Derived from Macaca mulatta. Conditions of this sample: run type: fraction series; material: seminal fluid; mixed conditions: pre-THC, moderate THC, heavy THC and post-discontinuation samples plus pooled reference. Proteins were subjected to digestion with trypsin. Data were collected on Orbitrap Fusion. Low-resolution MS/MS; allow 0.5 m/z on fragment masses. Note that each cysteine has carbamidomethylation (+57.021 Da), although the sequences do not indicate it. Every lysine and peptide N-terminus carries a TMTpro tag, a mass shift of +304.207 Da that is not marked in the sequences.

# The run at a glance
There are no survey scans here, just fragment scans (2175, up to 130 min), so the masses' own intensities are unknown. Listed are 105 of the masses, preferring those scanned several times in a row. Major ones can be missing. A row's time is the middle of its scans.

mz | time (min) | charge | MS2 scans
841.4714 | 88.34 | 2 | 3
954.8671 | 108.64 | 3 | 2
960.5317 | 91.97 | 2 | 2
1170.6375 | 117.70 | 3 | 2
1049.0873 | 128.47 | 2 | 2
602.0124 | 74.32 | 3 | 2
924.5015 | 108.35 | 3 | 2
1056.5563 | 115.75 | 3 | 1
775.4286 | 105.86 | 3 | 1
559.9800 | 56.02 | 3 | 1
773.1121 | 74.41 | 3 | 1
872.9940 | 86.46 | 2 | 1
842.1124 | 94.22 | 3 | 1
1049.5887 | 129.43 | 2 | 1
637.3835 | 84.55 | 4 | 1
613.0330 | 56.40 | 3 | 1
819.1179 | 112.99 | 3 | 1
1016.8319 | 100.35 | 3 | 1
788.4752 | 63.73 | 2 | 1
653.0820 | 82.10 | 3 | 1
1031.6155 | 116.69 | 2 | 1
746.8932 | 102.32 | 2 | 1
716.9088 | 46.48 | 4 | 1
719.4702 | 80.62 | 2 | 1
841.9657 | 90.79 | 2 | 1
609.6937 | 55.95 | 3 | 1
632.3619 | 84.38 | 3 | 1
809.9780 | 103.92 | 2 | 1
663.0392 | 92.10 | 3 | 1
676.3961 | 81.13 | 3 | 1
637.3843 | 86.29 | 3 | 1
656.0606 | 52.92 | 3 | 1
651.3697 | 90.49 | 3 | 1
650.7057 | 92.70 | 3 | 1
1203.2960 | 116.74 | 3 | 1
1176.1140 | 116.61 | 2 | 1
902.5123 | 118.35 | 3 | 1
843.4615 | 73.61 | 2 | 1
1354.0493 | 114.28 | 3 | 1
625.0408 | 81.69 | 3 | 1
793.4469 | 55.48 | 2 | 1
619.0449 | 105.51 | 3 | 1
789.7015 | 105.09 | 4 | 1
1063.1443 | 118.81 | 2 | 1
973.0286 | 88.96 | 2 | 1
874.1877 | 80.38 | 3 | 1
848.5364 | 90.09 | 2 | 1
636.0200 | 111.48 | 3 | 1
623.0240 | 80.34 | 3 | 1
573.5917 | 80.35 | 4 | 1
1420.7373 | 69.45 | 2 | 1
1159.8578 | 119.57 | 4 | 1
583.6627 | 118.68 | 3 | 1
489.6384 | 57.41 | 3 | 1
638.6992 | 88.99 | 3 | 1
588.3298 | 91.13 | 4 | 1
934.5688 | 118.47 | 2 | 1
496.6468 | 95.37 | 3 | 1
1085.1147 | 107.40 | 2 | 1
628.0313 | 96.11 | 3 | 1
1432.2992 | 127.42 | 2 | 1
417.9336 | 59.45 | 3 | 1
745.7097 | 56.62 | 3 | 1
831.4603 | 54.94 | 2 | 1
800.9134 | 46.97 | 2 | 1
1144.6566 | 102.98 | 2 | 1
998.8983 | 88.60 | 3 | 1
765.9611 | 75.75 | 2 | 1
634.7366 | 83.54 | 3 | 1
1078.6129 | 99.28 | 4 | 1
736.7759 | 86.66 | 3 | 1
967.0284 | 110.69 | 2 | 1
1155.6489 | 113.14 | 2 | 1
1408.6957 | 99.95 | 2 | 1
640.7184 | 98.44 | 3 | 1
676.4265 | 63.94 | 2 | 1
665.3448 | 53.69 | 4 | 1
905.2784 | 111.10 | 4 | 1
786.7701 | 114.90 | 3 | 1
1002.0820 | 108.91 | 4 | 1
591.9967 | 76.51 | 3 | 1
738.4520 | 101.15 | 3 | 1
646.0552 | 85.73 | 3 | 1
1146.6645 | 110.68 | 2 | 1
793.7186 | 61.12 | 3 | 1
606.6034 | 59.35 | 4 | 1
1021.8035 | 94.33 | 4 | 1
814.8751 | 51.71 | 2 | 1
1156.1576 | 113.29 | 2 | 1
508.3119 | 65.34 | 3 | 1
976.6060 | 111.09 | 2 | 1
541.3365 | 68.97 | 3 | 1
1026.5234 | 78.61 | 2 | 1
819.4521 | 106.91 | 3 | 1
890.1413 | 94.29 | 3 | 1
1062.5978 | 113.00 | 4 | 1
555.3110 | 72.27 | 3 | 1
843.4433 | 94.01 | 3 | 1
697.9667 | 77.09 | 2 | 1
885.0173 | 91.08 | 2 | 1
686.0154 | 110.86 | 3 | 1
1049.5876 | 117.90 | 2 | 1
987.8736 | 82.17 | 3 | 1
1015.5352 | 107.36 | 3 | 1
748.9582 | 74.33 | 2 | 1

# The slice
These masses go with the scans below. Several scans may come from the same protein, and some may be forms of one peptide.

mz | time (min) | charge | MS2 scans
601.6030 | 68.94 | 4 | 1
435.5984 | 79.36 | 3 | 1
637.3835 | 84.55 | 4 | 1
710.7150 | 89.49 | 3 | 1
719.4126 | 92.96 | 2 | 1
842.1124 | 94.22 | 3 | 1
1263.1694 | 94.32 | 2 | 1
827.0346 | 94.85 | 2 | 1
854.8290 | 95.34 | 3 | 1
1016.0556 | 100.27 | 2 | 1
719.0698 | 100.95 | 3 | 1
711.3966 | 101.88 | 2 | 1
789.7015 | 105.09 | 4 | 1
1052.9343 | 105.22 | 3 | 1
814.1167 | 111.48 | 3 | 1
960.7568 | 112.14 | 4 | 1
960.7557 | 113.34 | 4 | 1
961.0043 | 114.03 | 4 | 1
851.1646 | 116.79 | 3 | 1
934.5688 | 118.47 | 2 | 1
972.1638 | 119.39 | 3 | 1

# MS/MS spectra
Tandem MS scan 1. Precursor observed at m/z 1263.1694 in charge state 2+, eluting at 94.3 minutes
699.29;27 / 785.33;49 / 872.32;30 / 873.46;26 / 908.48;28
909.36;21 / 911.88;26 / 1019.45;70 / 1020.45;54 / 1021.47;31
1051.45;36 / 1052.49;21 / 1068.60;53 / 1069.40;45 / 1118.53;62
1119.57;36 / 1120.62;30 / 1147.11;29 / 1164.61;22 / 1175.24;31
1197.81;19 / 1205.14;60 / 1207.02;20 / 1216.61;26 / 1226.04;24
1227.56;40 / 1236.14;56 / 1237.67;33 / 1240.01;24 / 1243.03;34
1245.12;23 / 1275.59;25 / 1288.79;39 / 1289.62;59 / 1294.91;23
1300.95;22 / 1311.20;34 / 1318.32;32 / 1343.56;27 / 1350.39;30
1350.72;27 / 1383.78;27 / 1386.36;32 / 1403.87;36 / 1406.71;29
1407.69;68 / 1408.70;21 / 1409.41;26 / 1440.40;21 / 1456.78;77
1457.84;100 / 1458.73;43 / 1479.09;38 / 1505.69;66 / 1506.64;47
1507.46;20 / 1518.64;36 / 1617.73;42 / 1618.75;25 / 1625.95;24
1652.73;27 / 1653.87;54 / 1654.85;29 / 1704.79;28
Top hit: LFQQSCPAGLVFSSSCK selected as M+1 (confidence 70%) or LFQQ(+0.98)SCPAGLVFSSSCK (confidence 5%) or LFQ(+0.98)QSCPAGLVFSSSCK (confidence 5%) or something unlisted (confidence 20%)
The extra dalton could be deamidation or an isotope peak.
From: Chitotriosidase-1 (CHIT1, F7E1Y2)
Identified fragments, taking the likeliest candidate:
1456.78 → y11
1019.45 → y6
1505.69 → b11
1118.53 → y7
1020.45 → y6 13C
1068.60 → b6
785.33 → y4
1506.64 → b11 13C
1288.79 → y9
1119.57 → y7 13C
1051.45 → b6-17
872.32 → y5
1406.71 → b10
908.48 → b5
1652.73 → b12
1275.59 → b9-18
1052.49 → b6-17 13C
909.36 → b5 13C

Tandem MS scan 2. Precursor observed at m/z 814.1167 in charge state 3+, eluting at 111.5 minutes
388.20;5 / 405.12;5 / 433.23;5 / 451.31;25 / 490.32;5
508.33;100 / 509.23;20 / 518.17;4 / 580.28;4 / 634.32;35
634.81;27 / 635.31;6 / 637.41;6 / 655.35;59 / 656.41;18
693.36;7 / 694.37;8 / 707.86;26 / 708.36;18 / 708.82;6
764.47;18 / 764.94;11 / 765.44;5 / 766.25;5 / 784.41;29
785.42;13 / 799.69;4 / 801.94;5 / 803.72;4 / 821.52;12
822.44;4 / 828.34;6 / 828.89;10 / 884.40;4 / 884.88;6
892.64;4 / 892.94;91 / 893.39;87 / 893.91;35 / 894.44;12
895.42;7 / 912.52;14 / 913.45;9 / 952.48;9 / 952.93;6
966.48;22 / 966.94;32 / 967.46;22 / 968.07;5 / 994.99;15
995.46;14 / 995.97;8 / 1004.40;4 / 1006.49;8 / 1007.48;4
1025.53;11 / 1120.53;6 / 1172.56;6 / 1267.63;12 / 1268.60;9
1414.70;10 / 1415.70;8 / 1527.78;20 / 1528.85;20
Top hit: QFLQGQNFFLQEFGK selected as M+1 (confidence 90%)
From: Alpha-mannosidase 2C1 (MAN2C1, I0FGW0)
Identified fragments:
508.33 → y2
892.94 → b12^2
655.35 → y3
634.32 → b8^2
966.94 → b13^2
784.41 → y4
707.86 → b9^2
451.31 → y1
1527.78 → b10
1528.85 → b10 13C
509.23 → y2 13C
764.47 → b10^2
656.41 → y3 13C
994.99 → b14^2 or y14-18^2
912.52 → y5
785.42 → y4 13C
1267.63 → b8
821.52 → b4
1025.53 → y6
1414.70 → b9
828.89 → b11^2
913.45 → y5 13C
1268.60 → b8 13C
1006.49 → b6
693.36 → b3
1172.56 → y7
637.41 → y3-18
1120.53 → b7
490.32 → y2-18
822.44 → b4 13C
580.28 → b2

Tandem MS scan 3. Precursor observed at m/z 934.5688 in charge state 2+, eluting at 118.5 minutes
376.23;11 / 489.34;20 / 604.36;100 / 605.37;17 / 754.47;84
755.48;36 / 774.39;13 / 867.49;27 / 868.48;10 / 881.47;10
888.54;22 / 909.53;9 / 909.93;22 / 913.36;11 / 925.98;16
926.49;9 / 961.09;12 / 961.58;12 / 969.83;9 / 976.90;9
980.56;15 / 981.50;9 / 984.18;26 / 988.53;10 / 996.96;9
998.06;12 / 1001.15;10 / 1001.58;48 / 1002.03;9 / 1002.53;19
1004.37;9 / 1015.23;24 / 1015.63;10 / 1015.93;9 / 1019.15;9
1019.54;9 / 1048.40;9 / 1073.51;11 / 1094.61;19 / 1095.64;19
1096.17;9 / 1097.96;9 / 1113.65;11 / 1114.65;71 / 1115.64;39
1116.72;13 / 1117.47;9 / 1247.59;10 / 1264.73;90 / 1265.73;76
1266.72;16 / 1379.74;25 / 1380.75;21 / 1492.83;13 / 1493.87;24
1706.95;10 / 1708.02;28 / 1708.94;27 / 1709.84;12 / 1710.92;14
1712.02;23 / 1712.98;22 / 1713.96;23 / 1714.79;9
Top hit: AIDGLNLLPALLQGR (confidence 99%)
From: N-acetylgalactosamine-6-sulfatase (GALNS, A0A5F8AA15)
Identified fragments:
604.36 → b3
1264.73 → y12
754.47 → y7
1265.73 → y12 13C
1114.65 → b8
1001.58 → b7
1115.64 → b8 13C
755.48 → y7 13C
867.49 → y8
1379.74 → y13
888.54 → b6
1380.75 → y13 13C
489.34 → b2
1094.61 → y10
605.37 → b3 13C
980.56 → y9
774.39 → b5
1492.83 → y14
376.23 → b1
868.48 → y8 13C
981.50 → y9 13C

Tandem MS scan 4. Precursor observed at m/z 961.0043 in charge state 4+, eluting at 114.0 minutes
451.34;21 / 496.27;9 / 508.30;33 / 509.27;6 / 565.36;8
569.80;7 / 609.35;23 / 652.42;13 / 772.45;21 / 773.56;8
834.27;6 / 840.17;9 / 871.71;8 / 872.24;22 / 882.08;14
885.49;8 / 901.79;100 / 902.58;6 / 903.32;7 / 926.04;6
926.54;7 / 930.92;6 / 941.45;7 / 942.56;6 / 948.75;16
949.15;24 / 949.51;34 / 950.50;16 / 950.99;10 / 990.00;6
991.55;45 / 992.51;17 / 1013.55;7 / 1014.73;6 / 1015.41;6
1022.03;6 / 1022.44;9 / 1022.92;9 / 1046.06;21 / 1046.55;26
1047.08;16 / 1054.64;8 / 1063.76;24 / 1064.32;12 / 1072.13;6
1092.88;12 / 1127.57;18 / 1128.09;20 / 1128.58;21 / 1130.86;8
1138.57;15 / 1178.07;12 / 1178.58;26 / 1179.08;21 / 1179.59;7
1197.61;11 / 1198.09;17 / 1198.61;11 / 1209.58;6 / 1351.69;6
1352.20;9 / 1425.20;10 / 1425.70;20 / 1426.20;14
Top hit: FNVLHWHIVDDQ(+0.98)SFPYQSIAFPELSNK (confidence 25%) or FNVLHWHIVDDQSFPYQ(+0.98)SIAFPELSNK (confidence 25%) or FN(+0.98)VLHWHIVDDQSFPYQSIAFPELSNK (confidence 20%) or FNVLHWHIVDDQSFPYQSIAFPELSNK selected as M+1 (confidence 10%) or something unlisted (confidence 20%)
From: Beta-hexosaminidase (HEXB, A0A5F7ZGX4)
Identified fragments, taking the likeliest candidate:
901.79 → b20^3
991.55 → y6
949.15 → b13^2
451.34 → y1
1425.70 → b21^2
992.51 → y6 13C
1138.57 → y7 or y17^2
652.42 → y3
1092.88 → y25^3 or b25^3
950.99 → b21^3
1352.20 → b20^2
1022.44 → b14^2
496.27 → y6^2
565.36 → y2
1130.86 → y26^3 or b26^3
1013.55 → b14-18^2
569.80 → y7^2
1209.58 → y8
1022.03 → y23^3
1351.69 → b8
1072.13 → y16-18^2

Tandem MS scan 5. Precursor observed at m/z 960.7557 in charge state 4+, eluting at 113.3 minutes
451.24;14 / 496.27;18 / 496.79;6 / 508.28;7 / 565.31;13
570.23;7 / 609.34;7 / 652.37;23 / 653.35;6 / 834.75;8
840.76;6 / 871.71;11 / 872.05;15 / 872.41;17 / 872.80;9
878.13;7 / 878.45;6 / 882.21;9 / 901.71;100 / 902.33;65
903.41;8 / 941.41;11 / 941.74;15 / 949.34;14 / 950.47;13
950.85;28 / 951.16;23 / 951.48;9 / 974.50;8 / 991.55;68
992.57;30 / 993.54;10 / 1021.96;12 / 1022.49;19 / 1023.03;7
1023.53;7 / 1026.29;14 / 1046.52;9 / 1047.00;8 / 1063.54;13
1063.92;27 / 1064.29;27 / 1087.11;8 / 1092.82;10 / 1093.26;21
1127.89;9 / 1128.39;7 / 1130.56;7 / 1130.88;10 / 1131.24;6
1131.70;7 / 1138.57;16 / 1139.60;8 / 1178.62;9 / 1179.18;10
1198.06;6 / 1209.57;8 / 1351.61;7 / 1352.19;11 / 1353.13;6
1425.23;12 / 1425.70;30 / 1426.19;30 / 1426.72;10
Top hit: FNVLHWHIVDDQSFPYQSIAFPELSNK (confidence 90%)
From: Beta-hexosaminidase (HEXB, A0A5F7ZGX4)
Identified fragments:
901.71 → b20^3
991.55 → y6
1425.70 → b21^2
992.57 → y6 13C
652.37 → y3
1022.49 → b14^2
496.27 → y6^2
1138.57 → y7
451.24 → y1
565.31 → y2
1139.60 → y7 13C
1209.57 → y8
974.50 → y6-17
653.35 → y3 13C

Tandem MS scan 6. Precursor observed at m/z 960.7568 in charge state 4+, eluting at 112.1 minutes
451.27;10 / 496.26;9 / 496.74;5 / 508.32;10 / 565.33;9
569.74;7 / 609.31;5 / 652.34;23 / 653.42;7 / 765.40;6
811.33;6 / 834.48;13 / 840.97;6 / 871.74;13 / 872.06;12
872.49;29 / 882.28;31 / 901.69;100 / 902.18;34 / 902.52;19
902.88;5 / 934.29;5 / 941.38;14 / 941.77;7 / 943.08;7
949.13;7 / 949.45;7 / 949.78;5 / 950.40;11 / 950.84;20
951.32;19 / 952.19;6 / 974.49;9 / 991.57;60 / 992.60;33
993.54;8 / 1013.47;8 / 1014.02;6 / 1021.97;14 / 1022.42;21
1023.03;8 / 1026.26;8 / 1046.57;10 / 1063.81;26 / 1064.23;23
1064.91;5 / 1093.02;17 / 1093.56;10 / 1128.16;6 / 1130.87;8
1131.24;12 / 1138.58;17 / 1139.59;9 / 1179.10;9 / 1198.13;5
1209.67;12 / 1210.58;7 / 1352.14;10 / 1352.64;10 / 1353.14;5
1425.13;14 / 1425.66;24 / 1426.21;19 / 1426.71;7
Same precursor as scan 5. The peaks in common include scan 5's b21^2, y1, y2, y3, y6, y6^2, y7 and y8.
Top hit: FNVLHWHIVDDQSFPYQSIAFPELSNK (confidence 90%)
From: Beta-hexosaminidase (HEXB, A0A5F7ZGX4)
Identified fragments:
901.69 → b20^3
991.57 → y6
992.60 → y6 13C
1063.81 → b24^3
1425.66 → b21^2
652.34 → y3
1022.42 → b14^2
950.84 → b21^3
1138.58 → y7
1209.67 → y8
1352.14 → b20^2
451.27 → y1
1139.59 → y7 13C
565.33 → y2
496.26 → y6^2
974.49 → y6-17
569.74 → y7^2
653.42 → y3 13C
1210.58 → y8 13C
840.97 → b11^2
765.40 → y4

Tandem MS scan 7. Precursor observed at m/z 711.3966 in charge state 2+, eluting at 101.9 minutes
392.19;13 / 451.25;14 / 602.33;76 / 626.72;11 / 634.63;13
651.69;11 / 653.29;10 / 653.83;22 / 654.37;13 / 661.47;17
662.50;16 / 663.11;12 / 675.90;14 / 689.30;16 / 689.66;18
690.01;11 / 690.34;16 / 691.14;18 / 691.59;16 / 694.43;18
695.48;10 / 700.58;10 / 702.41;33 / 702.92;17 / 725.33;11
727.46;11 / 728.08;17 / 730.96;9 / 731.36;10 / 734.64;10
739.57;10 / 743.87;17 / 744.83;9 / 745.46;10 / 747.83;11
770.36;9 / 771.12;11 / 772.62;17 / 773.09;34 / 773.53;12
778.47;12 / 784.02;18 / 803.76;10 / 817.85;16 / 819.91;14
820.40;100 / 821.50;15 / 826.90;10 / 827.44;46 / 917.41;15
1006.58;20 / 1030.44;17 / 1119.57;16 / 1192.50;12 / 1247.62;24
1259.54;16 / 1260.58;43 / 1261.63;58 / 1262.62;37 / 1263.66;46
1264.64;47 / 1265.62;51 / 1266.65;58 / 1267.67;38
Top hit: SLWEWLQR (confidence 99%)
From: Reticulon-4 receptor-like 1 (RTN4RL1, I2CTX1)
Identified fragments:
820.40 → b4
602.33 → y4
702.41 → p-18^2
1247.62 → b7
1006.58 → b5
1030.44 → y7
1119.57 → b6
917.41 → y6
821.50 → b4 13C
392.19 → b1
731.36 → y5

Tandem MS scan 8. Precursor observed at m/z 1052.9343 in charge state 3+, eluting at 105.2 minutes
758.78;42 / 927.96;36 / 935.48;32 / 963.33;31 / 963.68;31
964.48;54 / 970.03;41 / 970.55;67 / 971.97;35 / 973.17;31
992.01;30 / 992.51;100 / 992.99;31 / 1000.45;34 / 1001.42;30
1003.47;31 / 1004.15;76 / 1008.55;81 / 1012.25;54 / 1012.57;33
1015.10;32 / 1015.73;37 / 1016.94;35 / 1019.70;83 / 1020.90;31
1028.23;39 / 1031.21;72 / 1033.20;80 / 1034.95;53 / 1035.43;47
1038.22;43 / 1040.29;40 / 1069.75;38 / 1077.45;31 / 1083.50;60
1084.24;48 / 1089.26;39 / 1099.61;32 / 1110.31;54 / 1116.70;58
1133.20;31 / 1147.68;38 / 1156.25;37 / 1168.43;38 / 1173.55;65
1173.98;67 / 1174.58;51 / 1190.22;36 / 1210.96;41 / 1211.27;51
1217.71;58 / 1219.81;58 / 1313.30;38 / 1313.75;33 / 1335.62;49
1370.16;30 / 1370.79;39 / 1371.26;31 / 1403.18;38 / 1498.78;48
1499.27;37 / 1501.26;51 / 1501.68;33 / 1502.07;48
Top hit: LNPNFLVDFGKEPLGPALAHELR selected as M+1 (confidence 65%) or something unlisted (confidence 35%)
From: Methanethiol oxidase (SELENBP1, I2CVY8), if the peptide is right
Identified fragments:
1173.55 → y11
1217.71 → b8
970.03 → y15^2
1003.47 → b6
1077.45 → y17^2
963.68 → y9
1370.16 → y22^2 or b20^2
992.01 → b12^2

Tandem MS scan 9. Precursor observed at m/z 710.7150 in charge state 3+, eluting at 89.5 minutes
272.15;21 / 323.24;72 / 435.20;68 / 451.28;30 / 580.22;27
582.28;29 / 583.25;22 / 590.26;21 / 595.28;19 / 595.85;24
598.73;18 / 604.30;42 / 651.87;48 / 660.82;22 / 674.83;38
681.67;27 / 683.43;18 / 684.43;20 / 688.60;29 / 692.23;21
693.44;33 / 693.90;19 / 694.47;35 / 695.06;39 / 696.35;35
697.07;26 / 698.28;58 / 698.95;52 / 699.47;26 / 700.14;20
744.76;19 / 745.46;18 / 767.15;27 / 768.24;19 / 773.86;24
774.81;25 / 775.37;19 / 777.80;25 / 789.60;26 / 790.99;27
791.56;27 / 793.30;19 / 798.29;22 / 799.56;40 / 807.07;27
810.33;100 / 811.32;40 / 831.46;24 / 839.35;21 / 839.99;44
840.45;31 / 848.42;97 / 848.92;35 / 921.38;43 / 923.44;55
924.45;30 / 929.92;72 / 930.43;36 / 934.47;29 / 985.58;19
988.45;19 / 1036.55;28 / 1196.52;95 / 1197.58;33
Top hit: SGTVSVVCLLNNFYPR (confidence 99%)
From: IGKC*02 (IGKC, A0AA48P8U3)
Identified fragments:
810.33 → y6
848.42 → b13^2
1196.52 → y9
929.92 → b14^2
435.20 → y3
698.28 → y11^2
923.44 → y7
651.87 → b10-18^2
604.30 → b9^2
811.32 → y6 13C
696.35 → y5
1197.58 → y9 13C
924.45 → y7 13C
934.47 → b7
582.28 → y4
1036.55 → y8
790.99 → y13^2
774.81 → b12^2
660.82 → b10^2
272.15 → y2
793.30 → y6-17
595.28 → b9-18^2
598.73 → y9^2

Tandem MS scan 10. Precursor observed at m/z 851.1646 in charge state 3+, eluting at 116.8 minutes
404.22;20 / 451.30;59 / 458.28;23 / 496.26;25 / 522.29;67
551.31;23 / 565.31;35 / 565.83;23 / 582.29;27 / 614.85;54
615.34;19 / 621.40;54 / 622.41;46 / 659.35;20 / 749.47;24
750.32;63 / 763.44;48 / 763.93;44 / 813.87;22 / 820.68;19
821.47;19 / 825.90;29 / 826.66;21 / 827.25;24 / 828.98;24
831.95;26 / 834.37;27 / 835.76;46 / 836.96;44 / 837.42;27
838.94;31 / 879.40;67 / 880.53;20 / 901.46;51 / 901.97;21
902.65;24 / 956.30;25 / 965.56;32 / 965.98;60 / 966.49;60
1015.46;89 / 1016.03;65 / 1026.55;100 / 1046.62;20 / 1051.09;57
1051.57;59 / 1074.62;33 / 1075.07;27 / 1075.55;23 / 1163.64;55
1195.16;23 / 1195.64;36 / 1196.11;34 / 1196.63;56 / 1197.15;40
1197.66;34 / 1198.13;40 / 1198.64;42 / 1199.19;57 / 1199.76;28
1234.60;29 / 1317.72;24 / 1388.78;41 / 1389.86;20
Top hit: VFAPTLLTVAAHFEEVAK (confidence 99%)
From: Afamin (AFM, A0A5F7ZHW4)
Identified fragments:
1026.55 → y6
1015.46 → b16^2
879.40 → y5
522.29 → y2
750.32 → y4
966.49 → b15^2
1051.57 → b17^2
451.30 → y1
1163.64 → y7
621.40 → y3
614.85 → b9-18^2
901.46 → b14^2
763.44 → b12^2
1388.78 → b11
1074.62 → y17^2
965.56 → y15^2
1234.60 → y8
837.42 → b13^2
582.29 → y7^2
1317.72 → b10
551.31 → b2
404.22 → b1
880.53 → y5 13C
1389.86 → b11 13C
659.35 → b10^2
1046.62 → b7

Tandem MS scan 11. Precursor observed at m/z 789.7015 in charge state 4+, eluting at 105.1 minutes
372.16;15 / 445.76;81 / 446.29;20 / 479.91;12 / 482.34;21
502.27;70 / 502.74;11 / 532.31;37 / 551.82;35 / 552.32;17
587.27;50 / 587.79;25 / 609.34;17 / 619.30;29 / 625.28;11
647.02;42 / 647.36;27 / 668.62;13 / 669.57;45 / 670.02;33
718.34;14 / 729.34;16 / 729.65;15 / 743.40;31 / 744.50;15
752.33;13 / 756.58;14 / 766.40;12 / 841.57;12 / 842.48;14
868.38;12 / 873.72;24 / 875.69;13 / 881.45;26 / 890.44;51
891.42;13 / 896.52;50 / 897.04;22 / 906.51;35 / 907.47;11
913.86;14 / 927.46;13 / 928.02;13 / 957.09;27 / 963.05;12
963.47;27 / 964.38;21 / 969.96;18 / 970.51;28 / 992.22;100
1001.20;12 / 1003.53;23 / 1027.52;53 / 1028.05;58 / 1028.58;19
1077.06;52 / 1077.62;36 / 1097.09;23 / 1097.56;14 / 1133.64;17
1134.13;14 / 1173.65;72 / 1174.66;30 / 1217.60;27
Top hit: LNPNFLVDFGKEPLGPALAHELR (confidence 99%)
From: Methanethiol oxidase (SELENBP1, I2CVY8)
Identified fragments:
992.22 → b12^2
1173.65 → y11
1028.05 → y16^2
1077.06 → y17^2
890.44 → b5
896.52 → y14^2
587.27 → y11^2
647.02 → y15^3
532.31 → b2
906.51 → y8
743.40 → b4
1174.66 → y11 13C
970.51 → y15^2
1217.60 → b8
963.47 → y9
1003.53 → b6
1097.09 → b14^2
482.34 → y9^2
964.38 → y9 13C
1133.64 → y18^2
744.50 → b4 13C
891.42 → b5 13C
928.02 → b11^2
907.47 → y8 13C
625.28 → y5

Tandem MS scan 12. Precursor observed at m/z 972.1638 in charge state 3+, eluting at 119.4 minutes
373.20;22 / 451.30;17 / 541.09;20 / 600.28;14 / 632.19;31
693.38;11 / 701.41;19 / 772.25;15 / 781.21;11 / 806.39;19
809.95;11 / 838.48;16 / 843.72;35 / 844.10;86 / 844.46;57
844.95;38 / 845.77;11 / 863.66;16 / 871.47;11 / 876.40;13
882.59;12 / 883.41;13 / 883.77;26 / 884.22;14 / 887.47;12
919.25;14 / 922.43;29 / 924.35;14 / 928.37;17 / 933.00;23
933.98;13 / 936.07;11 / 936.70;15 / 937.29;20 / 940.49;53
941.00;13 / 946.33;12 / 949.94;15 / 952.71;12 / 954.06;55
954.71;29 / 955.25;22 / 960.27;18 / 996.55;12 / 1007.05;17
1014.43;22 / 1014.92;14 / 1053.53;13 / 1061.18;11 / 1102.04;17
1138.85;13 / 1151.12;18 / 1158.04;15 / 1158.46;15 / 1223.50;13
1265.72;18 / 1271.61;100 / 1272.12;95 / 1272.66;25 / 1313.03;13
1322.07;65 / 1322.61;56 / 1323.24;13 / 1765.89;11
Top hit: QLFIGGEACLWGEYVDATNLTPR (confidence 90%)
From: Beta-hexosaminidase (HEXB, A0A5F7ZGX4)
Identified fragments:
1271.61 → b20^2
1322.07 → b21^2
883.77 → b13^2
373.20 → y3
1014.43 → b15^2
701.41 → y6
806.39 → b4
863.66 → b5
1158.46 → b18^2
772.25 → y7
600.28 → y5
887.47 → y8
693.38 → b3
1765.89 → b13

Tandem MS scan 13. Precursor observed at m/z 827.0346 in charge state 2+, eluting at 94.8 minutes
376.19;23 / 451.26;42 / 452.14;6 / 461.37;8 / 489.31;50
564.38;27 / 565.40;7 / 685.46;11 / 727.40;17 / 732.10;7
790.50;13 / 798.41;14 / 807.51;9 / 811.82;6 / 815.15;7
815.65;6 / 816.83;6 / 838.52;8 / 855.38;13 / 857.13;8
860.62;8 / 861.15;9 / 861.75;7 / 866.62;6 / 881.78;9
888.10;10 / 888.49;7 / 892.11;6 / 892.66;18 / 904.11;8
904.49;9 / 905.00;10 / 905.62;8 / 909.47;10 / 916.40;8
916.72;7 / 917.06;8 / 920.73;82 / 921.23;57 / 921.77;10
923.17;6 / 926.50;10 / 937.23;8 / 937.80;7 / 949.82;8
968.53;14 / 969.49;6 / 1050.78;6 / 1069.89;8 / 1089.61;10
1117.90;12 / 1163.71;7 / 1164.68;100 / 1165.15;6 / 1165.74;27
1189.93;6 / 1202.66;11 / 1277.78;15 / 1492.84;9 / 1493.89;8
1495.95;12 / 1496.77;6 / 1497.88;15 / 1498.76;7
Top hit: AIPVIQYLK (confidence 99%)
From: Afamin (AFM, A0A5F7ZHW4)
Identified fragments:
1164.68 → y7
489.31 → b2
451.26 → y1
564.38 → y2
376.19 → b1
727.40 → y3
1277.78 → y8
798.41 → b5
968.53 → y5
855.38 → y4
685.46 → b4
1202.66 → b8
1089.61 → b7
909.47 → b6-17
926.50 → b6
838.52 → y4-17
461.37 → a2
565.40 → y2 13C
452.14 → y1 13C
969.49 → y5 13C

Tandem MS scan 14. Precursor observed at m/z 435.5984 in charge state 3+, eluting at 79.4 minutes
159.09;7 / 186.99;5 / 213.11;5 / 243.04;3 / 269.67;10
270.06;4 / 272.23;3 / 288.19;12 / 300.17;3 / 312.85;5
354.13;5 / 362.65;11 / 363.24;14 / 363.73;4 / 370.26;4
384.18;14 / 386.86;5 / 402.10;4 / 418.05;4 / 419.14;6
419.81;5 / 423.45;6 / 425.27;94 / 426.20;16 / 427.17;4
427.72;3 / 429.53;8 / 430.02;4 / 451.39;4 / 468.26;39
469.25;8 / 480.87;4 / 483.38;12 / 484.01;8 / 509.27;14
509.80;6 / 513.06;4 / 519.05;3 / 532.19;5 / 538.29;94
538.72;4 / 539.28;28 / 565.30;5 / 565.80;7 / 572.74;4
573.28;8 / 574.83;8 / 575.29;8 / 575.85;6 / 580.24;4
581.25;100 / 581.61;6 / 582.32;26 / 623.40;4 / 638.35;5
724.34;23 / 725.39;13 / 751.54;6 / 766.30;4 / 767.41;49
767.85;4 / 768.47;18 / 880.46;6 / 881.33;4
Top hit: YLWLHLR (confidence 99%)
From: Aminopeptidase (ENPEP, F7GTW9)
Identified fragments:
581.25 → b2
538.29 → y4
425.27 → y3
767.41 → b3
468.26 → b1
724.34 → y5
426.20 → y3 13C
509.27 → b5^2
384.18 → b3^2
725.39 → y5 13C
288.19 → y2
362.65 → y5^2
269.67 → y4^2
469.25 → b1 13C
565.80 → b6^2
159.09 → imm W
880.46 → b4
881.33 → b4 13C

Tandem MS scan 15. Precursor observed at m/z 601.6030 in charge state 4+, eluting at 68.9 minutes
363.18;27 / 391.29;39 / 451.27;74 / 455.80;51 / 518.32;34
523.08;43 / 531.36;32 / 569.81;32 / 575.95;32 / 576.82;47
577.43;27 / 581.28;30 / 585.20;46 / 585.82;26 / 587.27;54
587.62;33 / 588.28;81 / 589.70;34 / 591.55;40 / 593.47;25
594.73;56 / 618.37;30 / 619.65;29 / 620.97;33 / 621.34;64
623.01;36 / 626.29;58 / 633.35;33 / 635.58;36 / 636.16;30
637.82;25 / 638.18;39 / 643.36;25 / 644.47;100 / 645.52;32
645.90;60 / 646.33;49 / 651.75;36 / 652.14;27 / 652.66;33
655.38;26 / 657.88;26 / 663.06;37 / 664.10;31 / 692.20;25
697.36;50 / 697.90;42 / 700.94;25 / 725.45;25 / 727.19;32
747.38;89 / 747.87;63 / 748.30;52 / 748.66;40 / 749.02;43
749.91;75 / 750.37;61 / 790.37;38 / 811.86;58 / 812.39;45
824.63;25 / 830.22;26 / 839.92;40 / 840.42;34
Top hit: LLLHENQLQWVHHK (confidence 99%)
From: Reticulon-4 receptor-like 1 (RTN4RL1, I2CTX1)
Identified fragments:
644.47 → b3
747.38 → y9^2
588.28 → y2
451.27 → y1
811.86 → y10^2
626.29 → y7^2
697.36 → b9^2
576.82 → b7^2
839.92 → b11^2
790.37 → b10^2
633.35 → b8^2
531.36 → b2
645.52 → b3 13C
363.18 → y3^2
725.45 → y3
824.63 → y4

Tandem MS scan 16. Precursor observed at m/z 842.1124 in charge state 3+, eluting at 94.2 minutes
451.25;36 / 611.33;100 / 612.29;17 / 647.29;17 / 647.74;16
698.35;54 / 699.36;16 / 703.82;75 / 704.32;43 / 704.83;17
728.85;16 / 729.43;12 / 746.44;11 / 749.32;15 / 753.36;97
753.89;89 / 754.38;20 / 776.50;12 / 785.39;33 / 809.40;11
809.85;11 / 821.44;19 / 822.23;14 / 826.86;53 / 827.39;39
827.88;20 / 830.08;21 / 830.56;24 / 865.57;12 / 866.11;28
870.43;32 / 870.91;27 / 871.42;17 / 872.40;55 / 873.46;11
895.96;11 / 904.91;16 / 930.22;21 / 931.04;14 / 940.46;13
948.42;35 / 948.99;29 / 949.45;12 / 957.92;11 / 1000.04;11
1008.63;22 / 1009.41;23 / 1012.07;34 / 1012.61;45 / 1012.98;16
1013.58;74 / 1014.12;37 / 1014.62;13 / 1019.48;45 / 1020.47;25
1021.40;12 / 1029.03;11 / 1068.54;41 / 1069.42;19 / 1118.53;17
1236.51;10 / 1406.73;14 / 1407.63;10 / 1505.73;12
Top hit: LFQQSCPAGLVFSSSCK (confidence 99%)
From: Chitotriosidase-1 (CHIT1, F7E1Y2)
Identified fragments:
611.33 → y2
753.36 → b11^2
703.82 → b10^2
872.40 → y5
698.35 → y3
826.86 → b12^2
1019.48 → y6
1068.54 → b6
451.25 → y1
948.42 → b15-18^2
785.39 → y4
870.43 → b13^2
1020.47 → y6 13C
1069.42 → b6 13C
821.44 → b4
647.29 → b9^2
1118.53 → y7
612.29 → y2 13C
904.91 → b14-18^2
699.36 → y3 13C
728.85 → y11^2
1406.73 → b10
1505.73 → b11
957.92 → b15^2
809.40 → y12^2
873.46 → y5 13C
1407.63 → b10 13C
1236.51 → b8

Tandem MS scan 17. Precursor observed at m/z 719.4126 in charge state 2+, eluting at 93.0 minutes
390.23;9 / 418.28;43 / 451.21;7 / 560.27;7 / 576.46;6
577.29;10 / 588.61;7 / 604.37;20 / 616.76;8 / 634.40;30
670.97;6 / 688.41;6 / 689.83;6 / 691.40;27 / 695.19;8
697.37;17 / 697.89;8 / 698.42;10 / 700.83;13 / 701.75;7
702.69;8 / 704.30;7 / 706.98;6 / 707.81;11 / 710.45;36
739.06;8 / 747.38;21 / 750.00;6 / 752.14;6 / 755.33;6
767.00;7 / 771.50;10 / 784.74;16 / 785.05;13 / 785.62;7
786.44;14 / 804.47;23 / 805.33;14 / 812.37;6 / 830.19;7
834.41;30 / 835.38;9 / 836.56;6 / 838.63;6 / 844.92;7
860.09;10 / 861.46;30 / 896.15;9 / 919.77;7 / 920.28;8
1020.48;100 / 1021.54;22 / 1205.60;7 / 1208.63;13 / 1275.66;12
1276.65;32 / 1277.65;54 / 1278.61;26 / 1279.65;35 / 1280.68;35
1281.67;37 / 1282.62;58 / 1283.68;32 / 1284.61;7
Top hit: LWSLGPGTFR (confidence 99%)
From: Reticulon-4 receptor-like 1 (RTN4RL1, I2CTX1)
Identified fragments:
1020.48 → y9
418.28 → b1
710.45 → p-18^2
834.41 → y8
634.40 → y6
861.46 → b5
691.40 → b3
804.47 → b4
1021.54 → y9 13C
747.38 → y7
604.37 → b2
786.44 → b4-18
805.33 → b4 13C
577.29 → y5
390.23 → a1
835.38 → y8 13C
560.27 → y5-17
576.46 → a2

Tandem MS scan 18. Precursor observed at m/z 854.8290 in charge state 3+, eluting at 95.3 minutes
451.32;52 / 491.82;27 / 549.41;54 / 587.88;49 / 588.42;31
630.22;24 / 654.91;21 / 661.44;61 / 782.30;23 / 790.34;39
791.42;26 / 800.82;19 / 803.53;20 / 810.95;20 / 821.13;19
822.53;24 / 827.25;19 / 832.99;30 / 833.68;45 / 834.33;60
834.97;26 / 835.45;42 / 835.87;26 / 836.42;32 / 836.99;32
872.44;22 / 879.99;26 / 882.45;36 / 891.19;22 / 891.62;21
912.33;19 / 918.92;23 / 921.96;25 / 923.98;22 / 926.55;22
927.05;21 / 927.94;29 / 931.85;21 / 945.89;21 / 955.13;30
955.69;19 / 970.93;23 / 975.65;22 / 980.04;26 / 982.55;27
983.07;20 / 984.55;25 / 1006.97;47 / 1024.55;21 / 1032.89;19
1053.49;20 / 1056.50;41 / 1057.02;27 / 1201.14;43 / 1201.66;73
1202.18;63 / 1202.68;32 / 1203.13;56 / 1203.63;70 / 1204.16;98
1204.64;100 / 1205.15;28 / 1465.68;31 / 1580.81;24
Top hit: GSIVWQEVFDDKVK (confidence 99%)
From: Beta-hexosaminidase (HEXB, A0A5F7ZGX4)
Identified fragments:
1203.63 → b8
661.44 → b4
549.41 → y4^2
451.32 → y1
1006.97 → b12^2
1056.50 → b13^2
1465.68 → b10
982.55 → y3
491.82 → y3^2
1580.81 → b11
975.65 → b6

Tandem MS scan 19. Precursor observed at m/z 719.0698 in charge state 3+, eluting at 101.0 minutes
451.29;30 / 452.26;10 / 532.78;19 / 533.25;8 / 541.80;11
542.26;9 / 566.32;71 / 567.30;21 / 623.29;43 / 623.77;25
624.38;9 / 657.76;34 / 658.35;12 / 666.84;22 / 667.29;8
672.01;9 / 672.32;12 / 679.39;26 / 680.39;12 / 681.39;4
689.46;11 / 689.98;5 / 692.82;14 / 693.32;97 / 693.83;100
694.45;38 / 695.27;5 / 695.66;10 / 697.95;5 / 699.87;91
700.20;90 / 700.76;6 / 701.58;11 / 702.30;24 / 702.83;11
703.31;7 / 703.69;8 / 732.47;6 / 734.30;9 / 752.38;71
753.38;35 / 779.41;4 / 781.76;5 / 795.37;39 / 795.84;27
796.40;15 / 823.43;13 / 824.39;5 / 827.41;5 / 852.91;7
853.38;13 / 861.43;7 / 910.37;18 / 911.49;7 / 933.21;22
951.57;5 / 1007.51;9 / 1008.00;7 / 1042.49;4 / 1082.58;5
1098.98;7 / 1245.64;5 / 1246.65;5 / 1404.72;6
Top hit: LYVTTSLYSAWDK (confidence 99%)
From: Methanethiol oxidase (SELENBP1, I2CVY8)
Identified fragments:
693.32 → b10-18^2
566.32 → y2
752.38 → y3
623.29 → b8^2
795.37 → b11^2
753.38 → y3 13C
657.76 → b9-18^2
451.29 → y1
702.30 → b10^2
666.84 → b9^2
567.30 → y2 13C
532.78 → b7-18^2
910.37 → y5
853.38 → b12^2
823.43 → y4
541.80 → b7^2
452.26 → y1 13C
734.30 → y3-18
911.49 → y5 13C
1082.58 → b7
824.39 → y4 13C
1245.64 → b8
951.57 → b6-18

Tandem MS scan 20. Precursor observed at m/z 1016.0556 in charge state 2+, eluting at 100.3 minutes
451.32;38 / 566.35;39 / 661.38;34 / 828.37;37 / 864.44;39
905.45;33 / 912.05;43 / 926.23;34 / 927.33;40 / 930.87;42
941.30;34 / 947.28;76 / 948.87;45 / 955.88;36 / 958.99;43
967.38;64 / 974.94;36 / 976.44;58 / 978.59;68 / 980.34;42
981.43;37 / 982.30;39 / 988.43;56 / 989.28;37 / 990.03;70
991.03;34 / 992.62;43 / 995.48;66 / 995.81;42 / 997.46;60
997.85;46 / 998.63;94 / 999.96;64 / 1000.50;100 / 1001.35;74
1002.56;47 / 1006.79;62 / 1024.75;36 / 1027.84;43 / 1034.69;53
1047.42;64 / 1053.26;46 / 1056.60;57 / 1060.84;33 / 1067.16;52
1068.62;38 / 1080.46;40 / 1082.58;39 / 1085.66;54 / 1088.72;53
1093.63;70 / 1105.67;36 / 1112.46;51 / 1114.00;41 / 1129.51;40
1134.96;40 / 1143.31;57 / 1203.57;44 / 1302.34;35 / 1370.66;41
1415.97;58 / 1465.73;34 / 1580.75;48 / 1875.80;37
Relative to scan 18, this peptide measures about 531.37 Da lighter. Shared peaks include that scan's b4, b8, b10, b11 and y1.
Top hit: GSIVWQEVFDDK (confidence 90%)
From: Beta-hexosaminidase (HEXB, A0A5F7ZGX4)
Identified fragments:
1006.79 → p-18^2
1056.60 → y6
1580.75 → b11
1203.57 → b8
1370.66 → y8
927.33 → y5
566.35 → y2
451.32 → y1
828.37 → y4
1465.73 → b10
661.38 → b4

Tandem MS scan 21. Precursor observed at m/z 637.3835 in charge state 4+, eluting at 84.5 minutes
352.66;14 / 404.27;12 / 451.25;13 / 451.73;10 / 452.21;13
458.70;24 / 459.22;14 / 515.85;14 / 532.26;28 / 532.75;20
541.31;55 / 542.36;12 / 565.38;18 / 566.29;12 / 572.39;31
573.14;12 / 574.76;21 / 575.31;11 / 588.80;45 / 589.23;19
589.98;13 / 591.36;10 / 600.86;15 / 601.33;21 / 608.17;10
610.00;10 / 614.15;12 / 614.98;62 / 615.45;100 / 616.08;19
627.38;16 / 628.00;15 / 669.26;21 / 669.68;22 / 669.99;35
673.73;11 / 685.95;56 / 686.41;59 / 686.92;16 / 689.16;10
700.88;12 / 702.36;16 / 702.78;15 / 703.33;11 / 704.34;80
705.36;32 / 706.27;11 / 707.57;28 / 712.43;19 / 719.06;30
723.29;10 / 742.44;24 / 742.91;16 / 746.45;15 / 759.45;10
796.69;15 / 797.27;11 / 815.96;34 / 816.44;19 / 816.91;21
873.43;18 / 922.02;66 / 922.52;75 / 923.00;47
Top hit: VHYPDFLVQIQRPVVK (confidence 99%)
From: Prominin 2 (PROM2, A0A5F8ALX6)
Identified fragments:
615.45 → y13^3
704.34 → b3
922.52 → y13^2
685.95 → y9^2
541.31 → b2
588.80 → b7^2
815.96 → y11^2
705.36 → b3 13C
572.39 → y7^2
742.44 → y10^2
873.43 → y12^2
702.36 → b9^2
746.45 → y4
451.25 → y1
404.27 → b1
542.36 → b2 13C

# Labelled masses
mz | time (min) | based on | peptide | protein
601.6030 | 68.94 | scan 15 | LLLHENQLQWVHHK | RTN4RL1
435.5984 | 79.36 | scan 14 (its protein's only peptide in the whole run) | YLWLHLR | ENPEP (rests on one peptide)
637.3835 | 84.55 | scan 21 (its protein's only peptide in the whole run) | VHYPDFLVQIQRPVVK | PROM2 (rests on one peptide)
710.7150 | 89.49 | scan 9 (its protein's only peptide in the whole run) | SGTVSVVCLLNNFYPR | IGKC (rests on one peptide)
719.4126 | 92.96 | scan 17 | LWSLGPGTFR | RTN4RL1
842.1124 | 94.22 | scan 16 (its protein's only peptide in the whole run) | LFQQSCPAGLVFSSSCK | CHIT1 (rests on one peptide)
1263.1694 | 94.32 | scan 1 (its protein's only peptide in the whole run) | LFQQSCPAGLVFSSSCK selected as M+1 (uncertain) | CHIT1 (rests on one peptide)
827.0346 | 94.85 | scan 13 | AIPVIQYLK | AFM
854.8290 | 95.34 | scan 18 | GSIVWQEVFDDKVK | HEXB
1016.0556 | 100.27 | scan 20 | GSIVWQEVFDDK | HEXB
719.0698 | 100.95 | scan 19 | LYVTTSLYSAWDK | SELENBP1
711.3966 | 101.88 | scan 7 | SLWEWLQR | RTN4RL1
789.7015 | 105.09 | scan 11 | LNPNFLVDFGKEPLGPALAHELR | SELENBP1
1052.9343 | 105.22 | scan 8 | LNPNFLVDFGKEPLGPALAHELR selected as M+1 (uncertain) | SELENBP1, if the peptide is right
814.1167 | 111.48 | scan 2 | QFLQGQNFFLQEFGK selected as M+1 | MAN2C1
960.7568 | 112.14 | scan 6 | FNVLHWHIVDDQSFPYQSIAFPELSNK | HEXB
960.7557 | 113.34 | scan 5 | FNVLHWHIVDDQSFPYQSIAFPELSNK | HEXB
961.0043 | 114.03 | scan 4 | FNVLHWHIVDDQ(+0.98)SFPYQSIAFPELSNK (modification uncertain) | HEXB
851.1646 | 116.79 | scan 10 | VFAPTLLTVAAHFEEVAK | AFM
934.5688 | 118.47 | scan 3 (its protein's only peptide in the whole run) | AIDGLNLLPALLQGR | GALNS (rests on one peptide)
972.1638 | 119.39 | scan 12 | QLFIGGEACLWGEYVDATNLTPR | HEXB

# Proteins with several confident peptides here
- Scans 4, 5, 6, 12, 18 and 20: 4 peptides of Beta-hexosaminidase (HEXB, A0A5F7ZGX4). These scans cover residues 232-258, 402-415 and 480-502 of its 557 residues.
- Scans 7, 15 and 17: 3 peptides of Reticulon-4 receptor-like 1 (RTN4RL1, I2CTX1). These scans cover residues 185-194, 202-215 and 265-272 of its 445 residues.
- Scans 10 and 13: 2 peptides of Afamin (AFM, A0A5F7ZHW4). These scans cover residues 173-190 and 206-214 of its 607 residues.
- Scans 11 and 19: 2 peptides of Methanethiol oxidase (SELENBP1, I2CVY8). These scans cover residues 399-411 and 438-460 of its 472 residues. Scan 8 may belong here too.